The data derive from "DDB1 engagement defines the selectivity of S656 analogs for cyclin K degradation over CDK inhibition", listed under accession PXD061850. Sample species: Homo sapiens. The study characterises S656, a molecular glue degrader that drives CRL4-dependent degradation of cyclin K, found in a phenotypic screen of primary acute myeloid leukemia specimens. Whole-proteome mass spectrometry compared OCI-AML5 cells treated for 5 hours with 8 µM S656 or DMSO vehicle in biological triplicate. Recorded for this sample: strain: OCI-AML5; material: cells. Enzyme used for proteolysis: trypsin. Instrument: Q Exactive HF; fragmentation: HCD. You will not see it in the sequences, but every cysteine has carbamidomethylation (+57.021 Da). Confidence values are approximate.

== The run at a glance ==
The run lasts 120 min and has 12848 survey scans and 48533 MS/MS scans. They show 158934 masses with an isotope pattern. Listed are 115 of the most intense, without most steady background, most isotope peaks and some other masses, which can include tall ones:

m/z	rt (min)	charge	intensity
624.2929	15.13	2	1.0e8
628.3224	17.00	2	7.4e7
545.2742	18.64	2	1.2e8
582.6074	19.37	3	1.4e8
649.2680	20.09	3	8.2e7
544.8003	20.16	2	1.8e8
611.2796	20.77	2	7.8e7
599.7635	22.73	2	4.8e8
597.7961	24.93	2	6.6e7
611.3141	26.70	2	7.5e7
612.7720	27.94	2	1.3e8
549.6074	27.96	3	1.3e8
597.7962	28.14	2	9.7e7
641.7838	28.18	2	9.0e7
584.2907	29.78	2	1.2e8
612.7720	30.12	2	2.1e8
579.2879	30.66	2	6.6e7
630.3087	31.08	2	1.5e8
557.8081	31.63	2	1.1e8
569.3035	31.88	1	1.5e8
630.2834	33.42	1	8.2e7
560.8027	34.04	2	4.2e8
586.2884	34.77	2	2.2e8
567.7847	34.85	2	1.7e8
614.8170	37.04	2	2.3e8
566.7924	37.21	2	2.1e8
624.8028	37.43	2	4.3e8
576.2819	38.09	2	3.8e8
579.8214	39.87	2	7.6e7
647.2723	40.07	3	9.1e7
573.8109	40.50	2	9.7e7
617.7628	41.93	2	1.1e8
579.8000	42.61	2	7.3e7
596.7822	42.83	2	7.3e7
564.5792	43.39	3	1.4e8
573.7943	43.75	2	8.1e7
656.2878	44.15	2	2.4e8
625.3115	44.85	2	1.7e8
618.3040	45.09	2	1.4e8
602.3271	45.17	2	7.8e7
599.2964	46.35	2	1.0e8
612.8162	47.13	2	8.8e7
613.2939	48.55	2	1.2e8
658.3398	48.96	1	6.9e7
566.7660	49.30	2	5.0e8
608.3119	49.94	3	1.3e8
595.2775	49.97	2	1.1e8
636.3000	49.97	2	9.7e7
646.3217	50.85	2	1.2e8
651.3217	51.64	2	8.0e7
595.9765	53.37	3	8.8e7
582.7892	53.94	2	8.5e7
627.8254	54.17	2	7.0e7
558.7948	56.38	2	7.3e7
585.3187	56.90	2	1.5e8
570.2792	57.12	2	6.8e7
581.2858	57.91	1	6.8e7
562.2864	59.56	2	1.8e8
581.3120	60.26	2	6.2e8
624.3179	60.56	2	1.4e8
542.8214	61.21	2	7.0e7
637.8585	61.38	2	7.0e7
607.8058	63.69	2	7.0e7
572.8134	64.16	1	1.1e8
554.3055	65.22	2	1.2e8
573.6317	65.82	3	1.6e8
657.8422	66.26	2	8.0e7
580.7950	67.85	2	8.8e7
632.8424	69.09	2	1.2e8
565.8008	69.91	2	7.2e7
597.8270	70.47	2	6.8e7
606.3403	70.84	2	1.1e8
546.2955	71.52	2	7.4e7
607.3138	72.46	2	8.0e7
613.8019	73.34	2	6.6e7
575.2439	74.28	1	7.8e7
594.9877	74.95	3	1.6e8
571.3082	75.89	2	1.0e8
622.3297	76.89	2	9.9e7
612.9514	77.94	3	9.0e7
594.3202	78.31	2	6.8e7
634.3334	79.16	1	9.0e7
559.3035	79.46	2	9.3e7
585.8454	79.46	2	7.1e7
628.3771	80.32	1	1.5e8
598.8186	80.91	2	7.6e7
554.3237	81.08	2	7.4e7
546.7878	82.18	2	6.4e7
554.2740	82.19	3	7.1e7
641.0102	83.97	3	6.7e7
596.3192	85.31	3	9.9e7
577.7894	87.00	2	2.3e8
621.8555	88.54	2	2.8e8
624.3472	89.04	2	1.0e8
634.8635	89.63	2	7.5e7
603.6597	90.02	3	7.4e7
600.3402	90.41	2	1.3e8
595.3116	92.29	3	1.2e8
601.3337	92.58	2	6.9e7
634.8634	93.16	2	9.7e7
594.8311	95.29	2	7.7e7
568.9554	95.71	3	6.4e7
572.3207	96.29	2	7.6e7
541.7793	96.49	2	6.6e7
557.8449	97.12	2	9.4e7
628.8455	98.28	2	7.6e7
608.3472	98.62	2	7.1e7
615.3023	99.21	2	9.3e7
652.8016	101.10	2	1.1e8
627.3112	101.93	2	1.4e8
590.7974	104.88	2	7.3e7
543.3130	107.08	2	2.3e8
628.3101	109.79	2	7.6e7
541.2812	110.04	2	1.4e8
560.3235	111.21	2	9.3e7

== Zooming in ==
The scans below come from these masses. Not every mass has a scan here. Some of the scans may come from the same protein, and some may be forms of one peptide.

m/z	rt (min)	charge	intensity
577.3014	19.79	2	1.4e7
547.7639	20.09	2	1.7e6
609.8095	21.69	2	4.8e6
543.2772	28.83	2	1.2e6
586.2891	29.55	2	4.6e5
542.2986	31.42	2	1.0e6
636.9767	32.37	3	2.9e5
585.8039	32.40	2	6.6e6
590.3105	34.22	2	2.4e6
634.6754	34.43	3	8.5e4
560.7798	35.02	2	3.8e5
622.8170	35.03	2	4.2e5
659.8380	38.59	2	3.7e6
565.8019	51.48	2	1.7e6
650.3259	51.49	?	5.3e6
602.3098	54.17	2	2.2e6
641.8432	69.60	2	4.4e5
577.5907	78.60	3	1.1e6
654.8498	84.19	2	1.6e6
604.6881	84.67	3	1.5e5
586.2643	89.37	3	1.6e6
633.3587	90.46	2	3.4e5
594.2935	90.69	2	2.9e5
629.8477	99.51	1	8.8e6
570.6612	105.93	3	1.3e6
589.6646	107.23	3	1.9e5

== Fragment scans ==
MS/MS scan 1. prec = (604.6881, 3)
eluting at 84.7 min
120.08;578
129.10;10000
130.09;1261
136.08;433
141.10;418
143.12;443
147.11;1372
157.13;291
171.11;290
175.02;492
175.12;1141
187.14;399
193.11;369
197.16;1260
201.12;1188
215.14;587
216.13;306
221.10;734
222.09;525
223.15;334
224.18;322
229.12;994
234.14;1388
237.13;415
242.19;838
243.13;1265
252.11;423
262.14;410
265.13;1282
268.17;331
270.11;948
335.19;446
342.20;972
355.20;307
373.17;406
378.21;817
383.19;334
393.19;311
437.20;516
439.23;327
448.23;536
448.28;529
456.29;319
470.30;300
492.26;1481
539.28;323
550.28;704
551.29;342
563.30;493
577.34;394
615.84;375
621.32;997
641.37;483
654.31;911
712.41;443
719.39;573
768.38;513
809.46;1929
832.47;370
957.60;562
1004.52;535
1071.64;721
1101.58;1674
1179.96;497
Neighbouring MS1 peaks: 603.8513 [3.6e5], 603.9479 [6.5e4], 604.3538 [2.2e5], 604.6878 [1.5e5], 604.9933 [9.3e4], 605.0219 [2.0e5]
Suggested sequence: KIEVIKPGDLGVDLTSK
Match probability: 99%
Lower-ranked matches: none close
Protein: Electron transfer flavoprotein subunit beta (ETFB, P38117)
Fragment ions: y1-H2O+ 129.10; y1-NH3+ 130.09; y1+ 147.11; y2-H2O+ 216.13; b2-H2O+ 224.18; y2+ 234.14; b2+ 242.19; int. PGD 270.11; y3+ 335.19; int. IEV 342.20; int. PGDL 383.19; y4+ 448.28; b4+ 470.30; int. PGDLGV 539.28; y11++ 551.29; y5+ 563.30; y14-H2O++ 712.41; y7+ 719.39; y8+ 832.47; y10+ 1004.52; y11+ 1101.58

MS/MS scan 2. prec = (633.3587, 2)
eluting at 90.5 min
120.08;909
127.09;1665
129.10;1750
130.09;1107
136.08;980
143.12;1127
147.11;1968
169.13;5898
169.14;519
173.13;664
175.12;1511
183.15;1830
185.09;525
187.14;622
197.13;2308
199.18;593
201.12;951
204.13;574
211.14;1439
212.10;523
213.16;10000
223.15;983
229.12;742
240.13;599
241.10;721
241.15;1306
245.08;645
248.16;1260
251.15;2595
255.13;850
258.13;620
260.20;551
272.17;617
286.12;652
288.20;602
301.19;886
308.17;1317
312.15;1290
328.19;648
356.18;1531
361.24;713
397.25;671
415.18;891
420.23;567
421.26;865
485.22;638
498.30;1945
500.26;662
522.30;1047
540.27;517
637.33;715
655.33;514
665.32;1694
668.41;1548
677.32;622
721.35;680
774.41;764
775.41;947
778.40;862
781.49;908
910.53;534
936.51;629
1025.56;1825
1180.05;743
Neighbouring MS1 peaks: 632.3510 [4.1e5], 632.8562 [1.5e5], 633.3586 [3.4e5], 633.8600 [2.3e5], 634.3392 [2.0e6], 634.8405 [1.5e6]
Suggested sequence: (+26.02)-TLDELGIHLTK
Match probability: 85%
Lower-ranked matches: anything else [15%]
Protein: 116 kDa U5 small nuclear ribonucleoprotein component (EFTUD2, Q15029)
Fragment ions: y1-H2O+ 129.10; y1-NH3+ 130.09; y1+ 147.11; a2+ 213.16; b2+ 241.15; y2+ 248.16; int. GIH 308.17; a3+ 328.19; b3+ 356.18; y3+ 361.24; int. DELG 415.18; int. LGIH 421.26; b4+ 485.22; y4+ 498.30; b6+ 655.33; y6+ 668.41; y7+ 781.49; y8+ 910.53; y9+ 1025.56

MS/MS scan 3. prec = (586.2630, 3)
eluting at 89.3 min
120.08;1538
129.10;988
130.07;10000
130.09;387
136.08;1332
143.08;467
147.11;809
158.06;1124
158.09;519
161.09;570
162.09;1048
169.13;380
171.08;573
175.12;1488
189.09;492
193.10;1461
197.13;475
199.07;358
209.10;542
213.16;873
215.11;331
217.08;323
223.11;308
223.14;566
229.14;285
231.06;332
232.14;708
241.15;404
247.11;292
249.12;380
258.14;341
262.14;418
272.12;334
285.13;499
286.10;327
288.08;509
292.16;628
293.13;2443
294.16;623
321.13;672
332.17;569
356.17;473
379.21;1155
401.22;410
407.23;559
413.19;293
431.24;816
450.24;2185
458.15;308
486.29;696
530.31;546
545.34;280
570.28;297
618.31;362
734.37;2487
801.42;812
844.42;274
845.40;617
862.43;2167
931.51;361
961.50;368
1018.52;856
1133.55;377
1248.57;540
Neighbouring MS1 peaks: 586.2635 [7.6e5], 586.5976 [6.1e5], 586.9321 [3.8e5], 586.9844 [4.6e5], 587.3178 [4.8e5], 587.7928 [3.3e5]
Suggested sequence: (+26.02)-MYSTDDGVQFHAFGR
Match probability: 90%
Lower-ranked matches: none close
Protein: 116 kDa U5 small nuclear ribonucleoprotein component (EFTUD2, Q15029)
Fragment ions: F immonium 120.08; a1+ 130.07; Y immonium 136.08; b1+ 158.06; y1-NH3+ 158.09; int. ST-CO 161.09; int. ST-H2O 171.08; y1+ 175.12; int. ST 189.09; int. TD-H2O 199.07; int. HA 209.10; y2-NH3+ 215.11; int. TD 217.08; int. DD 231.06; y2+ 232.14; int. DGV 272.12; int. FH 285.13; int. DDG 288.08; a2+ 293.13; y5++ 294.16; b2+ 321.13; int. FHA 356.17; y3+ 379.21; int. QFH 413.19; y4+ 450.24; y5-NH3+ 570.28; y6+ 734.37; y7-NH3+ 845.40; y7+ 862.43; y8+ 961.50; y9+ 1018.52; y10+ 1133.55; y11+ 1248.57

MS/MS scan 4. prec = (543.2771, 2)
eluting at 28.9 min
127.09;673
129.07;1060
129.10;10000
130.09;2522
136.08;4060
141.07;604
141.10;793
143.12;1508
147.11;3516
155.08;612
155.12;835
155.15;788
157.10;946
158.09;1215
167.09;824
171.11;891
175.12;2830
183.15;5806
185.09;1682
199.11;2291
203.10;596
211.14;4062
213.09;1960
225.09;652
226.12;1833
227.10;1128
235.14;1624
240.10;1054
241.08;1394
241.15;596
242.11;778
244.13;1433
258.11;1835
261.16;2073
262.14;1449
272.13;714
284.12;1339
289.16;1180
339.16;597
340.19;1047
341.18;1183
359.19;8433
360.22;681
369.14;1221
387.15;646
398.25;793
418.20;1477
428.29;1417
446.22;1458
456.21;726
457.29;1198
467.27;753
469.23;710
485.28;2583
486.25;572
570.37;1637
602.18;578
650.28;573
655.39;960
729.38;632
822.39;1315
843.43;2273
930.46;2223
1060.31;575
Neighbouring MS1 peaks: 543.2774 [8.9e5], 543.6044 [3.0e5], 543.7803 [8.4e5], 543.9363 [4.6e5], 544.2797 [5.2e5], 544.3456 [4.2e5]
Suggested sequence: (+26.02)-LAEEQEVNK
Match probability: 90%
Lower-ranked matches: none close
Protein: SH3 domain-binding protein 1 (SH3BP1, Q9Y3L3) (or a close relative)
Fragment ions: y1-H2O+ 129.10; y1-NH3+ 130.09; y1+ 147.11; a2+ 183.15; b2+ 211.14; y2-NH3+ 244.13; y2+ 261.16; b3+ 340.19; y3+ 360.22; int. EEQ-H2O 369.14; int. EEQ 387.15; b4+ 469.23

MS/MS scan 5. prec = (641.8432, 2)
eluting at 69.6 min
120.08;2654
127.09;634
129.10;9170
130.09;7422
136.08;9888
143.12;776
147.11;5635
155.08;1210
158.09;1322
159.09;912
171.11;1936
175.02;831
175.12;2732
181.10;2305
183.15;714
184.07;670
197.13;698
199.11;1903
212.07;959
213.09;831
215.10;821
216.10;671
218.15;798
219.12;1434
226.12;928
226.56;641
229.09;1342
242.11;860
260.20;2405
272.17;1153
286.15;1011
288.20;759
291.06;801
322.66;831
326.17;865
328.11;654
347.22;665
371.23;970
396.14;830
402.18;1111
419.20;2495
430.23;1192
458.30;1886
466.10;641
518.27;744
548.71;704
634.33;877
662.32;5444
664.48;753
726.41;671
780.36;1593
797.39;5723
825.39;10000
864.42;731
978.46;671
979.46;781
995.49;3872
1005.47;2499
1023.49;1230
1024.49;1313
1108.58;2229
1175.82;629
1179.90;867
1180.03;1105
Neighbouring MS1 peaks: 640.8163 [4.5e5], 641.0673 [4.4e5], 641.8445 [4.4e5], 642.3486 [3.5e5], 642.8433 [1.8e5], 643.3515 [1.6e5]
Suggested sequence: RFDVSGYPTLK
Match probability: 50%
Lower-ranked matches: RFDVSGYPTIK [50%]
Mass alone cannot separate the I and L versions.
Protein: Protein disulfide-isomerase A4 (PDIA4, P13667)
Fragment ions (top candidate): F immonium 120.08; y1-H2O+ 129.10; y1-NH3+ 130.09; Y immonium 136.08; y1+ 147.11; int. PT-CO 171.11; int. PT-H2O 181.10; int. PT 199.11; int. DV 215.10; y2+ 260.20; b6-H2O++ 322.66; b3-NH3+ 402.18; b3+ 419.20; y4+ 458.30; b4+ 518.27; a6+ 634.33; b6+ 662.32; a7+ 797.39; b7+ 825.39; a9+ 995.49; b9-H2O+ 1005.47; b9+ 1023.49; b9+ iso1 1024.49

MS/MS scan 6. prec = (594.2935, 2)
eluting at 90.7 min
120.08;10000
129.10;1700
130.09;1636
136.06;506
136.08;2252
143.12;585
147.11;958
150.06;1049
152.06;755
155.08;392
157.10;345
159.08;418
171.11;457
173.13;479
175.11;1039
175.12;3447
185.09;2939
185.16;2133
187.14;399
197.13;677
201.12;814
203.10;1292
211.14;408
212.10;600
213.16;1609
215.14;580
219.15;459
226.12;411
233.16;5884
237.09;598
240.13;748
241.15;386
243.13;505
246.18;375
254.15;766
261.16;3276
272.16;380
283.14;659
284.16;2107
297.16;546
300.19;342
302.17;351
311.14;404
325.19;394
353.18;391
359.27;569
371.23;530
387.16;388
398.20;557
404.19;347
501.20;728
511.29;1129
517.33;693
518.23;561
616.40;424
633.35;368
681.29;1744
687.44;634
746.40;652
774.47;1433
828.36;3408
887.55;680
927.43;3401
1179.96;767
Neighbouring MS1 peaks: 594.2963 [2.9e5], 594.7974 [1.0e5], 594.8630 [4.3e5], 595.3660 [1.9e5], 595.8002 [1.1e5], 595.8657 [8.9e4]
Suggested sequence: FLVFYNNDR
Match probability: 99%
Lower-ranked matches: none close
Protein: WD repeat- and FYVE domain-containing protein 4 (WDFY4, Q6ZS81)
Fragment ions: F immonium 120.08; Y immonium 136.08; y1+ 175.12; int. LV-CO 185.16; int. LV 213.16; a2+ 233.16; b2+ 261.16; int. FY-CO 283.14; int. FY 311.14; y3-NH3+ 387.16; y3+ 404.19; y4-NH3+ 501.20; y4+ 518.23; y5+ 681.29; y6+ 828.36; y7+ 927.43
Probable second peptide in the scan: TTVISAVGTIVK, 2+, precursor 594.86. Ions: y1+ 147.11; b2+ 203.10; y2+ 246.18; b3+ 302.17; y3+ 359.27; y5+ 517.33; y6+ 616.40; y7+ 687.44; y8+ 774.47; y9+ 887.55

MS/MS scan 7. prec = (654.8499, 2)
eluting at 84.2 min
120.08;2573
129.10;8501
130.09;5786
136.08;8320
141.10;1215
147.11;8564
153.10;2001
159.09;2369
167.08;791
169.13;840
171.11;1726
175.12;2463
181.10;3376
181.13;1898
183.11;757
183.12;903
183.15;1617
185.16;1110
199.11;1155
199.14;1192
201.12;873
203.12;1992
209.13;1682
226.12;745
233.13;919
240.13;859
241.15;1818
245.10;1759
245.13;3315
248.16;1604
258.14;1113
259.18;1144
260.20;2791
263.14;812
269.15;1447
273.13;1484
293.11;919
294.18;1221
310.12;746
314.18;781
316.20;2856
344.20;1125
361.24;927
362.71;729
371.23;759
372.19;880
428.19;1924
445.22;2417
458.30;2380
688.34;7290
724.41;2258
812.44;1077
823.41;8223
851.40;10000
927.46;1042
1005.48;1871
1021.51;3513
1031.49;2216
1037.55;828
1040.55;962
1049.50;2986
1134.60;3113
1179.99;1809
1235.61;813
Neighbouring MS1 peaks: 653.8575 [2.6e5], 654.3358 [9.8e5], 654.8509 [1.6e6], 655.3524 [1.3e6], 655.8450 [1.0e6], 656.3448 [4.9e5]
Suggested sequence: (+26.02)-RFDVSGYPTLK
Match probability: 45%
Lower-ranked matches: (+26.02)-RFDVSGYPTIK [45%]
Mass alone cannot separate the I and L versions.
Protein: Protein disulfide-isomerase A4 (PDIA4, P13667)
Fragment ions (top candidate): F immonium 120.08; y1-H2O+ 129.10; y1-NH3+ 130.09; Y immonium 136.08; y1+ 147.11; int. PT-CO 171.11; int. PT-H2O 181.10; b1+ 183.12; int. PT 199.11; y2+ 260.20; y3+ 361.24; b3-NH3+ 428.19; b3+ 445.22; y4+ 458.30; b6+ 688.34; a7+ 823.41; b7+ 851.40; a9+ 1021.51; b9-H2O+ 1031.49; b9+ 1049.50

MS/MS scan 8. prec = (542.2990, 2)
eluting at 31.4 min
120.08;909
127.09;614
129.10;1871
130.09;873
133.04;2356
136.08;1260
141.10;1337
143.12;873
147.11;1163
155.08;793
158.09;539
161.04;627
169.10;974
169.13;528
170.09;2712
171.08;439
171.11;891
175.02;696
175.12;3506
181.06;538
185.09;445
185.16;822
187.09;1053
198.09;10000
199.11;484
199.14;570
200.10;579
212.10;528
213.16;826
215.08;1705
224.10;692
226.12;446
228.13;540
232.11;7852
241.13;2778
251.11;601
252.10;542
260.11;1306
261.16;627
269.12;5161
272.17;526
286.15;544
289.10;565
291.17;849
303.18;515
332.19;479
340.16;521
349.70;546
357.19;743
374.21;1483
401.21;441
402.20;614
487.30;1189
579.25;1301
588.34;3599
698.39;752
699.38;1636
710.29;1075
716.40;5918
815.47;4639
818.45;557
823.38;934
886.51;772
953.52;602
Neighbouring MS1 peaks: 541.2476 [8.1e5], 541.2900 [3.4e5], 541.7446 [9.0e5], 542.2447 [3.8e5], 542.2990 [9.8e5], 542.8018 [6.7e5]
Suggested sequence: (+26.02)-NGAVQTIAQR
Match probability: 75%
Lower-ranked matches: anything else [25%]
Protein: Small ribosomal subunit protein uS5m (MRPS5, P82675), if the peptide is right
Fragment ions: int. AV-CO 143.12; y1-NH3+ 158.09; a2+ 170.09; int. AV 171.11; y1+ 175.12; b2-NH3+ 181.06; b2+ 198.09; int. AQ 200.10; int. VQ 228.13; a3+ 241.13; b3-H2O+ 251.11; b3-NH3+ 252.10; b3+ 269.12; y2-NH3+ 286.15; y2+ 303.18; y6-H2O++ 349.70; y3-NH3+ 357.19; y3+ 374.21; y4+ 487.30; y5+ 588.34; y6-H2O+ 698.39; y6-NH3+ 699.38; y6+ 716.40; y7+ 815.47; y8+ 886.51

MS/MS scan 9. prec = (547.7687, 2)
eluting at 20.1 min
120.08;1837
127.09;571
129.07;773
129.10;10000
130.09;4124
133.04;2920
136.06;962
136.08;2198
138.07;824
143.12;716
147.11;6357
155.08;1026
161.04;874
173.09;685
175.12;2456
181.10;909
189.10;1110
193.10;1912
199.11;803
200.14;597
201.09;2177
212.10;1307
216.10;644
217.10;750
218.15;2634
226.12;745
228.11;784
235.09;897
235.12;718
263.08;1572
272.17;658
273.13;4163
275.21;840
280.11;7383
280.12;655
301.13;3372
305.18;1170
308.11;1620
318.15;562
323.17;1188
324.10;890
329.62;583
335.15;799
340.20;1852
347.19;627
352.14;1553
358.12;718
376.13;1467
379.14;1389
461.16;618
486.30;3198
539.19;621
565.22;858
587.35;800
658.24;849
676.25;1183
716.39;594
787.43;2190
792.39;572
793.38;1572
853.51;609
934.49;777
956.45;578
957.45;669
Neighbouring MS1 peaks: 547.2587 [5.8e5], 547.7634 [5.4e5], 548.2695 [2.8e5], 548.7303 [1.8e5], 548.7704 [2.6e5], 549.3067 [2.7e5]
Suggested sequence: CFAETPNKK
Match probability: 99%
Lower-ranked matches: none close
Protein: 116 kDa U5 small nuclear ribonucleoprotein component (EFTUD2, Q15029)
Fragment ions: F immonium 120.08; y1-H2O+ 129.10; y1-NH3+ 130.09; a1+ 133.04; y1+ 147.11; y2+ 275.21; a2+ 280.11; b2+ 308.11; int. PNK 340.20; b3+ 379.14; y4+ 486.30; y5+ 587.35; y6+ 716.39; y7+ 787.43; y8+ 934.49

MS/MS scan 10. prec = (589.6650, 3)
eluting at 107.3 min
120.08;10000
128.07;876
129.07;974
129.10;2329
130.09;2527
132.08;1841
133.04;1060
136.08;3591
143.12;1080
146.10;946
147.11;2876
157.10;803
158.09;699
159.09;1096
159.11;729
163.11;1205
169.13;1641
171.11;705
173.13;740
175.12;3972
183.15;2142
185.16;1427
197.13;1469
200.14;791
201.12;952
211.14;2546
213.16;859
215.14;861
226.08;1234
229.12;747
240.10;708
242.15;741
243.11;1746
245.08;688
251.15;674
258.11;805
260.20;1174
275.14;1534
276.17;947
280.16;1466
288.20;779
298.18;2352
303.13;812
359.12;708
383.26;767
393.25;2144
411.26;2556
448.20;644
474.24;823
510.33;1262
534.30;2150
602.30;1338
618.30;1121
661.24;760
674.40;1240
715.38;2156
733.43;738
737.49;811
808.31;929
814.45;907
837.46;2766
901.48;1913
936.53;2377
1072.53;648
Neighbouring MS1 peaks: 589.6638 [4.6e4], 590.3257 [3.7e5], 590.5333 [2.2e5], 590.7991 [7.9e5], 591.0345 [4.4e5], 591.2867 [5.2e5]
Suggested sequence: (+26.02)-LASIVEQVSVLQNQGR
Match probability: 90%
Lower-ranked matches: none close
Protein: Delta-1-pyrroline-5-carboxylate synthase (ALDH18A1, P54886)
Fragment ions: y1-NH3+ 158.09; y1+ 175.12; a2+ 183.15; b2+ 211.14; b3-H2O+ 280.16; b3+ 298.18; a4+ 383.26; b4-H2O+ 393.25; b4+ 411.26; y4+ 474.24; b5+ 510.33; y5+ 602.30; y6+ 715.38; y7+ 814.45; y8+ 901.48

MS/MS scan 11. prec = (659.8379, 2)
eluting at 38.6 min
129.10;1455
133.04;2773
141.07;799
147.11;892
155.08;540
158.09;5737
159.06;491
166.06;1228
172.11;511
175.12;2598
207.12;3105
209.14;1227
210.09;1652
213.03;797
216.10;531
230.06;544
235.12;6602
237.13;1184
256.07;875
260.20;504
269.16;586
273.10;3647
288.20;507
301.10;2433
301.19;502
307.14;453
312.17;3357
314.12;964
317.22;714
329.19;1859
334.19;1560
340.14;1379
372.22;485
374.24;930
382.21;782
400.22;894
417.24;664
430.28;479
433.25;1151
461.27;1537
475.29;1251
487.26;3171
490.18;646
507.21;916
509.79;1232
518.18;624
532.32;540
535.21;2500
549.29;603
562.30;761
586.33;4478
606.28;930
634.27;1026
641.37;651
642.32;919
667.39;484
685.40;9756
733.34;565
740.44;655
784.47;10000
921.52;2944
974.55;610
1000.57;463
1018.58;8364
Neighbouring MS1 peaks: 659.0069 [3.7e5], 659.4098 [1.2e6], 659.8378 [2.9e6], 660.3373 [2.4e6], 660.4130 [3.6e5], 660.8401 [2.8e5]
Suggested sequence: (+26.02)-NCPHVVVGTPGR
Match probability: 90%
Lower-ranked matches: none close
Protein: ATP-dependent RNA helicase DDX39A (DDX39A, O00148)
Fragment ions: C(cam) immonium 133.04; b1+ 141.07; int. PG 155.08; y1-NH3+ 158.09; y1+ 175.12; int. PH-CO 207.12; int. HV-CO 209.14; int. PH 235.12; int. HV 237.13; a2+ 273.10; b2+ 301.10; y3-NH3+ 312.17; y3+ 329.19; int. PHV 334.19; int. PHVV 433.25; y9++ 461.27; y5+ 487.26; a4+ 507.21; y10++ 509.79; b4-NH3+ 518.18; int. PHVVV 532.32; b4+ 535.21; y6+ 586.33; a5+ 606.28; b5+ 634.27; y7-H2O+ 667.39; y7+ 685.40; b6+ 733.34; y8+ 784.47; y9+ 921.52; y10-H2O+ 1000.57; y10+ 1018.58

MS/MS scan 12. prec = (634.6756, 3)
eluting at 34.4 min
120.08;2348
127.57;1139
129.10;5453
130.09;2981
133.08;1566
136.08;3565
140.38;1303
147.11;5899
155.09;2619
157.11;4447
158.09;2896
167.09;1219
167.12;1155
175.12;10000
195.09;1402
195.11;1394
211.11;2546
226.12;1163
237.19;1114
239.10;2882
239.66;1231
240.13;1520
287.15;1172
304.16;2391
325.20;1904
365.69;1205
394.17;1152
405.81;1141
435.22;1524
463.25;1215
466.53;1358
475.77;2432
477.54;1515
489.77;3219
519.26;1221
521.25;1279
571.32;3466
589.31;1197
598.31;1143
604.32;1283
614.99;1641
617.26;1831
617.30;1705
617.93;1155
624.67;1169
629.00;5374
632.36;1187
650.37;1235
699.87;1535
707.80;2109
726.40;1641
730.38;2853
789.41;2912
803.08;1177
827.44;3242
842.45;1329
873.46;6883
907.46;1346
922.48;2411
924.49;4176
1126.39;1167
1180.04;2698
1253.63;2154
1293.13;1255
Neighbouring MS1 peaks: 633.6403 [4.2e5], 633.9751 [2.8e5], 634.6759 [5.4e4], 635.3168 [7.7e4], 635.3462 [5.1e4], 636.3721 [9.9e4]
Suggested sequence: RPAPARPTMPPPQVSGSR
Match probability: 90%
Lower-ranked matches: none close
Protein: SH3 domain-binding protein 1 (SH3BP1, Q9Y3L3)
Fragment ions: y1-H2O+ 157.11; y1-NH3+ 158.09; y1+ 175.12; int. APA 240.13; b3+ 325.20; y7++ 365.69; b9++ 489.77; precursor-NH3+++ 629.00; b6-NH3+ 632.36; y7+ 730.38; y15++ 789.41; y8+ 827.44; y17++ 873.46; y9-NH3+ 907.46; y9+ 924.49; y12+ 1253.63

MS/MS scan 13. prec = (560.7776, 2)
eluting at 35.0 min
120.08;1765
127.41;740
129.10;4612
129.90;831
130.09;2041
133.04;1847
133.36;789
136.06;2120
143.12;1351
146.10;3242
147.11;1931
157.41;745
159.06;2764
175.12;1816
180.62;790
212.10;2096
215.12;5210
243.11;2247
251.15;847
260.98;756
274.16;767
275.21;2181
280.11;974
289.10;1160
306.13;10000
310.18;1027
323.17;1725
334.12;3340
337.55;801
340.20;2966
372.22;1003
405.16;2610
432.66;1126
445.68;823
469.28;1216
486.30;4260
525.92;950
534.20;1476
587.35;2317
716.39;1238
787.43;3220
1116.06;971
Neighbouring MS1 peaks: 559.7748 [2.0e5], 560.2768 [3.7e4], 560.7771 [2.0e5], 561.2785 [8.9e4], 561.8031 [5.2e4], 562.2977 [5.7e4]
Compared with scan 9, the neutral mass is about 26.02 Da heavier. Recurring here: that scan's y1+, y2+, y4+, y5+, y6+ and y7+. Moved by the same mass: that scan's b2+ to 334.12, b3+ to 405.16.
Suggested sequence: (+26.02)-CFAETPNKK
Match probability: 90%
Lower-ranked matches: none close
Protein: 116 kDa U5 small nuclear ribonucleoprotein component (EFTUD2, Q15029)
Fragment ions: F immonium 120.08; y1-H2O+ 129.10; y1-NH3+ 130.09; C(cam) immonium 133.04; y1+ 147.11; a1+ 159.06; int. PN 212.10; y2+ 275.21; a2+ 306.13; b2+ 334.12; int. PNK 340.20; y3-NH3+ 372.22; b3+ 405.16; y4-NH3+ 469.28; y4+ 486.30; b4+ 534.20; y5+ 587.35; y6+ 716.39; y7+ 787.43

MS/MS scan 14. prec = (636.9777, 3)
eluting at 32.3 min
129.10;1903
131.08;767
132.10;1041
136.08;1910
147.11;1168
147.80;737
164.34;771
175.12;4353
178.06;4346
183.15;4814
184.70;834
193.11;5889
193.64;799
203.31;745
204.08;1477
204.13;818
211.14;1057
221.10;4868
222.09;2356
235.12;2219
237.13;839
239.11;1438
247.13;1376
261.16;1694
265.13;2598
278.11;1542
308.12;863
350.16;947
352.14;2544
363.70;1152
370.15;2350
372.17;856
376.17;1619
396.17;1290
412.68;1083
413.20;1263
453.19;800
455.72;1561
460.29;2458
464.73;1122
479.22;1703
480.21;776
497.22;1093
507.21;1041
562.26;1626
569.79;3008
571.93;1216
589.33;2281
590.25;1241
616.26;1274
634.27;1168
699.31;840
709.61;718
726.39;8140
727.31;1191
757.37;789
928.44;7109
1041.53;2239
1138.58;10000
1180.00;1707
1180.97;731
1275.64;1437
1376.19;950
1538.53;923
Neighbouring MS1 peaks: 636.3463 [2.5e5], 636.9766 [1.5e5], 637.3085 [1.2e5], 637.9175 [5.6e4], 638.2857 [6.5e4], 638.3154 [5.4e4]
Suggested sequence: (+26.02)-THMTHHPISDHEATLR
Match probability: 40%
Lower-ranked matches: anything else [60%]
Protein: HLA class I histocompatibility antigen, A alpha chain (HLA-A, P04439) (or a close relative), if the peptide is right
Fragment ions: y1+ 175.12; int. PI-CO 183.15; int. PI 211.14; int. TH-H2O 221.10; int. HP 235.12; a2+ 237.13; int. TH 239.11; b2+ 265.13; int. HMT-H2O 352.14; y6++ 363.70; int. HMT 370.15; int. HHP 372.17; int. THH 376.17; b3+ 396.17; int. PISD 413.20; y8-H2O++ 455.72; y4+ 460.29; y8++ 464.73; b4+ 497.22; int. HMTH 507.21; y10++ 569.79; y5+ 589.33; b5-H2O+ 616.26; b5+ 634.27; y6+ 726.39; y13++ 757.37; y8+ 928.44; y9+ 1041.53; y10+ 1138.58; y11+ 1275.64

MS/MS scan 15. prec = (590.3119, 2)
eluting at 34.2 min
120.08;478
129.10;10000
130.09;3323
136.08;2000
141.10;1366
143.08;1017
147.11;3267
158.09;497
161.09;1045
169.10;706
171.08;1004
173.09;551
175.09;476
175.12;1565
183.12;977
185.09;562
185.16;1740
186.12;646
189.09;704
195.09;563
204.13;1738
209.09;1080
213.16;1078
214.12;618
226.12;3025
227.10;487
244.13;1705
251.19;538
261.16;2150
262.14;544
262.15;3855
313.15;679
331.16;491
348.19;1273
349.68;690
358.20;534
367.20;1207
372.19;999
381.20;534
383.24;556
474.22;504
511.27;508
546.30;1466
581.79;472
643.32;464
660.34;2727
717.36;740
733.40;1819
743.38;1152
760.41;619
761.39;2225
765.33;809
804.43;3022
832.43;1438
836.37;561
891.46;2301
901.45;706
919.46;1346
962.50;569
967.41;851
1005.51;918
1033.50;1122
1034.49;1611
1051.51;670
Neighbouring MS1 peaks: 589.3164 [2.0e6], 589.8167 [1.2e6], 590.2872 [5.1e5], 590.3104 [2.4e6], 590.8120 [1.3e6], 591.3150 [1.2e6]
Suggested sequence: (+26.02)-RLSYNTASNK
Match probability: 85%
Lower-ranked matches: anything else [15%]
Protein: Large ribosomal subunit protein eL34 (RPL34, P49207)
Fragment ions: y1-H2O+ 129.10; y1-NH3+ 130.09; Y immonium 136.08; y1+ 147.11; b1+ 183.12; y2-NH3+ 244.13; y2+ 261.16; y3-NH3+ 331.16; y3+ 348.19; b6-H2O++ 372.19; b6++ 381.20; b3+ 383.24; b4+ 546.30; precursor-NH3++ 581.79; b5-NH3+ 643.32; b5+ 660.34; a6+ 733.40; b6-H2O+ 743.38; b6+ 761.39; a7+ 804.43; b7+ 832.43; a8+ 891.46; b8-H2O+ 901.45; b8+ 919.46; a9+ 1005.51; b9+ 1033.50

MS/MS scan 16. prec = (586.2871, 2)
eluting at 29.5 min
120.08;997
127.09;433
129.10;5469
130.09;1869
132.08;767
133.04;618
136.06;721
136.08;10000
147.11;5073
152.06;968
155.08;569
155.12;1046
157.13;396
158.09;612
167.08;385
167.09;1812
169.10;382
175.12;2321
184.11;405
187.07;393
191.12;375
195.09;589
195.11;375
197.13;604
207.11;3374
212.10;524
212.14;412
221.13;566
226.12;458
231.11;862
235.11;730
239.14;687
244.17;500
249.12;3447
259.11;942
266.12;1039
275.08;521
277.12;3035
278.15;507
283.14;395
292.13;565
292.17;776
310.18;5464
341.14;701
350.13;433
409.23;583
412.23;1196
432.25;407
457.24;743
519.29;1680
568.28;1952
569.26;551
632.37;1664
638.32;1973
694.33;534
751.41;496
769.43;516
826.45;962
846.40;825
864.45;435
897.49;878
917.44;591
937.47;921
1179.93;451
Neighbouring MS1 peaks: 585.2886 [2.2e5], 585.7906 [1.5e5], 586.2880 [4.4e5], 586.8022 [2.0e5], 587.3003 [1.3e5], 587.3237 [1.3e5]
Suggested sequence: NCAGHLSGSLR
Match probability: 90%
Lower-ranked matches: none close
Protein: WD repeat- and FYVE domain-containing protein 4 (WDFY4, Q6ZS81)
Fragment ions: C(cam) immonium 133.04; y1-NH3+ 158.09; y1+ 175.12; b2+ 275.08; y4+ 432.25; y5+ 519.29; y6+ 632.37; y7+ 769.43; y8+ 826.45; y9+ 897.49

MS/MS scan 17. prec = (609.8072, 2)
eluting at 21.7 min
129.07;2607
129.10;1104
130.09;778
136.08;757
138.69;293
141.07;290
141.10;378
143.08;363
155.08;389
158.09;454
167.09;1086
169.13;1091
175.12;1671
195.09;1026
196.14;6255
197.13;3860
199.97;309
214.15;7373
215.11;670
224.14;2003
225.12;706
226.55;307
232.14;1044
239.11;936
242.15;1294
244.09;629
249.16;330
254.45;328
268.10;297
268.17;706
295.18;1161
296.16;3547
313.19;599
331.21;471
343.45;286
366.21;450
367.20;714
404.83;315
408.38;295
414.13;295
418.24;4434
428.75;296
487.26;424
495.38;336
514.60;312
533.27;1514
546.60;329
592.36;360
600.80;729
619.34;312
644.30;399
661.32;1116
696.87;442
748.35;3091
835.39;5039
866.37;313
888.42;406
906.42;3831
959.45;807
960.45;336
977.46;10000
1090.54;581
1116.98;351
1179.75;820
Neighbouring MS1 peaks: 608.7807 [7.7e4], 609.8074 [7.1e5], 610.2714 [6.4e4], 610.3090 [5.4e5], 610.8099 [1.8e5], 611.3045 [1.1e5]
Suggested sequence: QIAASSQDSVGR
Match probability: 99%
Lower-ranked matches: none close
Protein: Delta-1-pyrroline-5-carboxylate synthase (ALDH18A1, P54886)
Fragment ions: int. AA 143.08; y1-NH3+ 158.09; y1+ 175.12; a2+ 214.15; y2-NH3+ 215.11; b2-H2O+ 224.14; b2-NH3+ 225.12; y2+ 232.14; b2+ 242.15; int. QD 244.09; b3-H2O+ 295.18; b3-NH3+ 296.16; b3+ 313.19; y3+ 331.21; b4-H2O+ 366.21; b4-NH3+ 367.20; y4+ 418.24; y5+ 533.27; precursor-H2O++ 600.80; y6-NH3+ 644.30; y6+ 661.32; y7+ 748.35; y8+ 835.39; y9+ 906.42; y10-H2O+ 959.45; y10+ 977.46; y11+ 1090.54

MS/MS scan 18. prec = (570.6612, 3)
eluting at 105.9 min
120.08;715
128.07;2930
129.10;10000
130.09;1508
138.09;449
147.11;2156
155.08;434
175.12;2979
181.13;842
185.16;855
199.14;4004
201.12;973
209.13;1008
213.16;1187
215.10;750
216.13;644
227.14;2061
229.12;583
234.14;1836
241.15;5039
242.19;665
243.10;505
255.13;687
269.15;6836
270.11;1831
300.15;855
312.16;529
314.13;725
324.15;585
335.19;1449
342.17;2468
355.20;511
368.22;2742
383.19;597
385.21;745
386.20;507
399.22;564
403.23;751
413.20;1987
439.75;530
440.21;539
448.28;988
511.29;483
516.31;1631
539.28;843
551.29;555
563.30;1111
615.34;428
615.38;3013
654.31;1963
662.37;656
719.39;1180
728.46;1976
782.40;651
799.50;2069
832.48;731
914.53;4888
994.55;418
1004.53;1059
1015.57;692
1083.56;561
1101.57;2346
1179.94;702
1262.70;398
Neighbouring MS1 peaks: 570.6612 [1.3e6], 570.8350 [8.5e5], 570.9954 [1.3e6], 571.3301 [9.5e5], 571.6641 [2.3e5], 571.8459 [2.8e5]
Compared with scan 1, the neutral mass is about 102.08 Da lighter. The peaks in common include scan 1's y3+, y4+, y5+, y7+, y8+, y10+, y11+ and y11++. Shifted by that mass: scan 1's b4+ to 368.22 (b3+ here).
Suggested sequence: (+26.02)-IEVIKPGDLGVDLTSK
Match probability: 90%
Lower-ranked matches: none close
Protein: Electron transfer flavoprotein subunit beta (ETFB, P38117)
Fragment ions: y1-H2O+ 129.10; y1-NH3+ 130.09; y1+ 147.11; y2-H2O+ 216.13; y2+ 234.14; a2+ 241.15; b2+ 269.15; int. PGD 270.11; y3+ 335.19; b3+ 368.22; int. PGDL 383.19; int. DLGV 385.21; b8++ 439.75; int. PGDLG 440.21; y4+ 448.28; int. PGDLGV 539.28; y11++ 551.29; y5+ 563.30; y12++ 615.34; y6+ 662.37; y7+ 719.39; y8+ 832.48; y10+ 1004.53; y11-H2O+ 1083.56; y11+ 1101.57; b12+ 1262.70

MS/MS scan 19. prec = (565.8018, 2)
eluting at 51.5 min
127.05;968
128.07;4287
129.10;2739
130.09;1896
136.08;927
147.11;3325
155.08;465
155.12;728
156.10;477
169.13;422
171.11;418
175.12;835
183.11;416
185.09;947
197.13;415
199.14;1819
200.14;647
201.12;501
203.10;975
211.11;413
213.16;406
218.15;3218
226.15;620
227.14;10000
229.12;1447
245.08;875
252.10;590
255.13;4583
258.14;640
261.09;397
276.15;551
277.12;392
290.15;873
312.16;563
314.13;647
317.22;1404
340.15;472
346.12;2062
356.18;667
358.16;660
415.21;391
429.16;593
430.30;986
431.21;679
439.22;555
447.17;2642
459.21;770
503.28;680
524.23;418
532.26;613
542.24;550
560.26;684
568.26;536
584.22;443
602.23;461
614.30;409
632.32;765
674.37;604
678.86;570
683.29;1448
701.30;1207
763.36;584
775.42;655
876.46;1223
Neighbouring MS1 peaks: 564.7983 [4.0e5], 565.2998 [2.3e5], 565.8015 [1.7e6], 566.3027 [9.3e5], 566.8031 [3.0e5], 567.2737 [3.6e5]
Suggested sequence: (+26.02)-VETTEDLVAK
Match probability: 85%
Lower-ranked matches: anything else [15%]
Protein: Electron transfer flavoprotein subunit beta (ETFB, P38117)
Fragment ions: y1-H2O+ 129.10; y1-NH3+ 130.09; y1+ 147.11; int. VA 171.11; int. TT-H2O 185.09; y2-H2O+ 200.14; y2-NH3+ 201.12; int. TT 203.10; int. LV 213.16; y2+ 218.15; a2+ 227.14; int. DL 229.12; int. ED 245.08; b2+ 255.13; y3+ 317.22; int. EDL-H2O 340.15; int. TED 346.12; b3+ 356.18; int. EDL 358.16; y4+ 430.30; b4-H2O+ 439.22; int. TTED 447.17; int. TEDL 459.21; b5-H2O+ 568.26; y6+ 674.37; b6-H2O+ 683.29; b6+ 701.30; y7+ 775.42; y8+ 876.46

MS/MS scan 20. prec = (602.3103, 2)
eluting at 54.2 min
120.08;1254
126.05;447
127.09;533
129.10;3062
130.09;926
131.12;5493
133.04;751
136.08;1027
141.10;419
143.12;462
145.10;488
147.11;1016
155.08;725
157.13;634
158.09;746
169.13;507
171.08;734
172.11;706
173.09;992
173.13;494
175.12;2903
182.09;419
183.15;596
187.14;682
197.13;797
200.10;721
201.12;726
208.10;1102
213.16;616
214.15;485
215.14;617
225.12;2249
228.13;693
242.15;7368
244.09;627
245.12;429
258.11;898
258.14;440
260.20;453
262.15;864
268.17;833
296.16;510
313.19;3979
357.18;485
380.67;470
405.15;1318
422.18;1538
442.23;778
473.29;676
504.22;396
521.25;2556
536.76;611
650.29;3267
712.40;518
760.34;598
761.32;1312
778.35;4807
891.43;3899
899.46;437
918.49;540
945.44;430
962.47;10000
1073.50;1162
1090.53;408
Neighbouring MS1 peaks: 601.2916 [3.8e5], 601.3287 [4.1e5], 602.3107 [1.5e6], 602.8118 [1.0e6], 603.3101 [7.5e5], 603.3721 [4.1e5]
Suggested sequence: LQALQEVCSR
Match probability: 99%
Lower-ranked matches: none close
Protein: SH3 domain-binding protein 1 (SH3BP1, Q9Y3L3) (or a close relative)
Fragment ions: C(cam) immonium 133.04; y1-NH3+ 158.09; int. QA-CO 172.11; y1+ 175.12; int. QA 200.10; a2+ 214.15; b2-NH3+ 225.12; b2+ 242.15; y2-NH3+ 245.12; int. QE 258.11; y2+ 262.15; b3-NH3+ 296.16; b3+ 313.19; int. QEV 357.18; y6-H2O++ 380.67; y3-NH3+ 405.15; y3+ 422.18; int. ALQE 442.23; y4-NH3+ 504.22; y4+ 521.25; y9-H2O++ 536.76; y5+ 650.29; y6-H2O+ 760.34; y6-NH3+ 761.32; y6+ 778.35; y7+ 891.43; y8-NH3+ 945.44; y8+ 962.47; y9-NH3+ 1073.50; y9+ 1090.53

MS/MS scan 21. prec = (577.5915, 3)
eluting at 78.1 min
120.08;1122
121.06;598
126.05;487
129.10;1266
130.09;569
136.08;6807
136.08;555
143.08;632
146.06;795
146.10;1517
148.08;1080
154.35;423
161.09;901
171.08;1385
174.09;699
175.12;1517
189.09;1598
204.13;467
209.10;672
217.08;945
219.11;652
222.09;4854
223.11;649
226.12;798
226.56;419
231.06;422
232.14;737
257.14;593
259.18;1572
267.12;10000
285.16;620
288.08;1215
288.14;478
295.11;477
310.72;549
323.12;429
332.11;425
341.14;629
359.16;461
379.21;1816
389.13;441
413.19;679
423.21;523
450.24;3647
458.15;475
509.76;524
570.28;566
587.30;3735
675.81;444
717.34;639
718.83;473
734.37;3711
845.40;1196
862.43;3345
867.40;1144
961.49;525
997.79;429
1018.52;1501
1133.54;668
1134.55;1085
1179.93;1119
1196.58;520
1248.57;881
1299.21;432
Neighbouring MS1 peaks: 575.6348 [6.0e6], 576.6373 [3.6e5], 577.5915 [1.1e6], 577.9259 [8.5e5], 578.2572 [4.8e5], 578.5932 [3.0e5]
Relative to scan 3, the neutral mass is about 26.01 Da lighter. Recurring here: that scan's y3+, y4+, y6+, y7+, y8+, y9+, y10+ and y11+. Shifted by that mass: that scan's b2+ to 295.11.
Suggested sequence: MYSTDDGVQFHAFGR
Match probability: 99%
Lower-ranked matches: none close
Protein: 116 kDa U5 small nuclear ribonucleoprotein component (EFTUD2, Q15029)
Fragment ions: F immonium 120.08; Y immonium 136.08; int. ST-CO 161.09; int. ST-H2O 171.08; y1+ 175.12; int. ST 189.09; int. HA 209.10; int. TD 217.08; int. AF 219.11; int. DD 231.06; y2+ 232.14; a2+ 267.12; int. GVQ 285.16; int. DDG 288.08; b2+ 295.11; int. TDD 332.11; y3+ 379.21; int. TDDG 389.13; int. QFH 413.19; y4+ 450.24; y9++ 509.76; y5-NH3+ 570.28; y5+ 587.30; y6-NH3+ 717.34; y13++ 718.83; y6+ 734.37; y7-NH3+ 845.40; y7+ 862.43; y8+ 961.49; y9+ 1018.52; y10+ 1133.54; y11+ 1248.57

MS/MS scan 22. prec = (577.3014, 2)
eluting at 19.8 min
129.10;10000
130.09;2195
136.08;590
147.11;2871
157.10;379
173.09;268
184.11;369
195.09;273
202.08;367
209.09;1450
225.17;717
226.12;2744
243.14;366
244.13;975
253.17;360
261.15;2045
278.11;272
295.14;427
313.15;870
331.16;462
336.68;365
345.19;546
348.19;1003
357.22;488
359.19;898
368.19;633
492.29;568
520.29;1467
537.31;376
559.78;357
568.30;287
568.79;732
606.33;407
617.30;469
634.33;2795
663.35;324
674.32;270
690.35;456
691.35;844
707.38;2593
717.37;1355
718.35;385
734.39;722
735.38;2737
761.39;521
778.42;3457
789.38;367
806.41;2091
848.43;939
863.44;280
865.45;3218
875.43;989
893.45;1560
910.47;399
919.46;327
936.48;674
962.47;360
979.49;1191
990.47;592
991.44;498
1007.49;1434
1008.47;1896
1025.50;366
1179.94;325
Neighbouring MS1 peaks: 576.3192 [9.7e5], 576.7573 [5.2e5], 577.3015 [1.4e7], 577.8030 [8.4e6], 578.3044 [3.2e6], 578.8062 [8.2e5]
Relative to scan 15, the neutral mass is about 26.02 Da lighter. The peaks in common include scan 15's y1+, y2+ and y3+. Shifted by that mass, divided by the ion's charge: that scan's b3+ to 357.22, b4+ to 520.29, b5+ to 634.33, b6+ to 735.38, b6++ to 368.19.
Suggested sequence: RLSYNTASNK
Match probability: 99%
Lower-ranked matches: none close
Protein: Large ribosomal subunit protein eL34 (RPL34, P49207)
Fragment ions: y1-H2O+ 129.10; y1-NH3+ 130.09; Y immonium 136.08; y1+ 147.11; int. TA 173.09; int. SN 202.08; y2-H2O+ 243.14; y2-NH3+ 244.13; b2-NH3+ 253.17; y2+ 261.15; int. YN 278.11; y3-NH3+ 331.16; y3+ 348.19; b3+ 357.22; b6-H2O++ 359.19; b6++ 368.19; a4+ 492.29; b4+ 520.29; precursor-H2O++ 568.30; precursor-NH3++ 568.79; a5+ 606.33; b5-NH3+ 617.30; b5+ 634.33; a6+ 707.38; b6-H2O+ 717.37; b6-NH3+ 718.35; b6+ 735.38; a7+ 778.42; b7-NH3+ 789.38; b7+ 806.41; a8+ 865.45; b8-H2O+ 875.43; b8+ 893.45; y9-H2O+ 979.49; b9-NH3+ 990.47; b9+ 1007.49

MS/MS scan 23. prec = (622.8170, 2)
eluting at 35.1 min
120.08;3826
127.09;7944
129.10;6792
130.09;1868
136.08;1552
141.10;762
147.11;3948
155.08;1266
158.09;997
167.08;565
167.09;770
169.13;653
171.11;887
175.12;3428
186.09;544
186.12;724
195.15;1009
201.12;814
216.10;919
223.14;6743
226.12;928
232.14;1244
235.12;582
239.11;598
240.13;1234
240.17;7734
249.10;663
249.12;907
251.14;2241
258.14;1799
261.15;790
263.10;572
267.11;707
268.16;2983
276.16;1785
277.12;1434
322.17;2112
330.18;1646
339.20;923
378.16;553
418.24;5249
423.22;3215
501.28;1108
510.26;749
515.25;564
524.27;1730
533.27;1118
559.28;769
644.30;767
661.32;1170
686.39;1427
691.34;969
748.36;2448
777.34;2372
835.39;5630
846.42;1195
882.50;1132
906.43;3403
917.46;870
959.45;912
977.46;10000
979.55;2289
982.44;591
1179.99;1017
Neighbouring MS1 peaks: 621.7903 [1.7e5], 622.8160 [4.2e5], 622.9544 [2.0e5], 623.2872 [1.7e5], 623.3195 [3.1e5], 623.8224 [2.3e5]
Relative to scan 17, this peptide measures about 26.02 Da heavier. The peaks in common include that scan's y2+, y4+, y5+, y6+, y7+, y8+, y9+ and y10+. Shifted by that mass: scan 17's b2+ to 268.16, b3+ to 339.20.
Suggested sequence: (+26.02)-QIAASSQDSVGR
Match probability: 85%
Lower-ranked matches: anything else [15%]
Protein: Delta-1-pyrroline-5-carboxylate synthase (ALDH18A1, P54886)
Fragment ions: a1+ 127.09; b1+ 155.08; y1-NH3+ 158.09; y1+ 175.12; int. SQ 216.10; y2+ 232.14; a2+ 240.17; b2-NH3+ 251.14; b2+ 268.16; b3-NH3+ 322.17; b3+ 339.20; y4+ 418.24; y5+ 533.27; y6-NH3+ 644.30; y6+ 661.32; y7+ 748.36; y8+ 835.39; y9+ 906.43; y10-H2O+ 959.45; y10+ 977.46

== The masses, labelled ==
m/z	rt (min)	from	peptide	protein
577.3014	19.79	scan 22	RLSYNTASNK	RPL34
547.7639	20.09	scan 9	CFAETPNKK	EFTUD2
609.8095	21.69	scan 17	QIAASSQDSVGR	ALDH18A1
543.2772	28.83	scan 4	(+26.02)-LAEEQEVNK	SH3BP1 (or a close relative)
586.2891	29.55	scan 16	NCAGHLSGSLR	WDFY4
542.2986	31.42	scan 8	(+26.02)-NGAVQTIAQR (uncertain)	MRPS5, if the peptide is right
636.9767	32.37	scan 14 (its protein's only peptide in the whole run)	(+26.02)-THMTHHPISDHEATLR (only a guess)	HLA-A (or a close relative), if the peptide is right (rests on one peptide)
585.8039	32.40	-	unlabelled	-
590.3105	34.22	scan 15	(+26.02)-RLSYNTASNK	RPL34
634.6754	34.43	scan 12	RPAPARPTMPPPQVSGSR	SH3BP1
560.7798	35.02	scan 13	(+26.02)-CFAETPNKK	EFTUD2
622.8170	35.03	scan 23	(+26.02)-QIAASSQDSVGR	ALDH18A1
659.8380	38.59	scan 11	(+26.02)-NCPHVVVGTPGR	DDX39A
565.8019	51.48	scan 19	(+26.02)-VETTEDLVAK	ETFB
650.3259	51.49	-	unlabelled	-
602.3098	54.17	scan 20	LQALQEVCSR	SH3BP1 (or a close relative)
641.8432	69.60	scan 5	RFDVSGYPTLK (I or L uncertain)	PDIA4
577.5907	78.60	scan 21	MYSTDDGVQFHAFGR	EFTUD2
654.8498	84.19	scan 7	(+26.02)-RFDVSGYPTLK (I or L uncertain)	PDIA4
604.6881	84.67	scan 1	KIEVIKPGDLGVDLTSK	ETFB
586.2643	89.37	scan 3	(+26.02)-MYSTDDGVQFHAFGR	EFTUD2
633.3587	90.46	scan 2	(+26.02)-TLDELGIHLTK	EFTUD2
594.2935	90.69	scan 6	FLVFYNNDR	WDFY4
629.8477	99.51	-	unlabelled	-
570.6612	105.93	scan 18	(+26.02)-IEVIKPGDLGVDLTSK	ETFB
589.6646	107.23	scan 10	(+26.02)-LASIVEQVSVLQNQGR	ALDH18A1

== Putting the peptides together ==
- Scans 1, 18 and 19: 3 peptides of Electron transfer flavoprotein subunit beta (ETFB, P38117). These scans cover residues 205-221 and 239-248 of its 255 residues.
- Scans 2, 3, 9, 13 and 21: 3 peptides of 116 kDa U5 small nuclear ribonucleoprotein component (EFTUD2, Q15029). These scans cover residues 395-405, 481-495 and 674-682 of its 972 residues.
- Scans 4, 12 and 20: 3 peptides of SH3 domain-binding protein 1 (SH3BP1, Q9Y3L3). These scans cover residues 381-390, 409-417 and 567-584 of its 701 residues. 2 of the peptides could also come from a close relative.
- Scans 6 and 16: 2 peptides of WD repeat- and FYVE domain-containing protein 4 (WDFY4, Q6ZS81). These scans cover residues 1335-1345 and 2494-2502 of its 3184 residues.
- Scans 10, 17 and 23: 2 peptides of Delta-1-pyrroline-5-carboxylate synthase (ALDH18A1, P54886). These scans cover residues 95-110 and 442-453 of its 795 residues.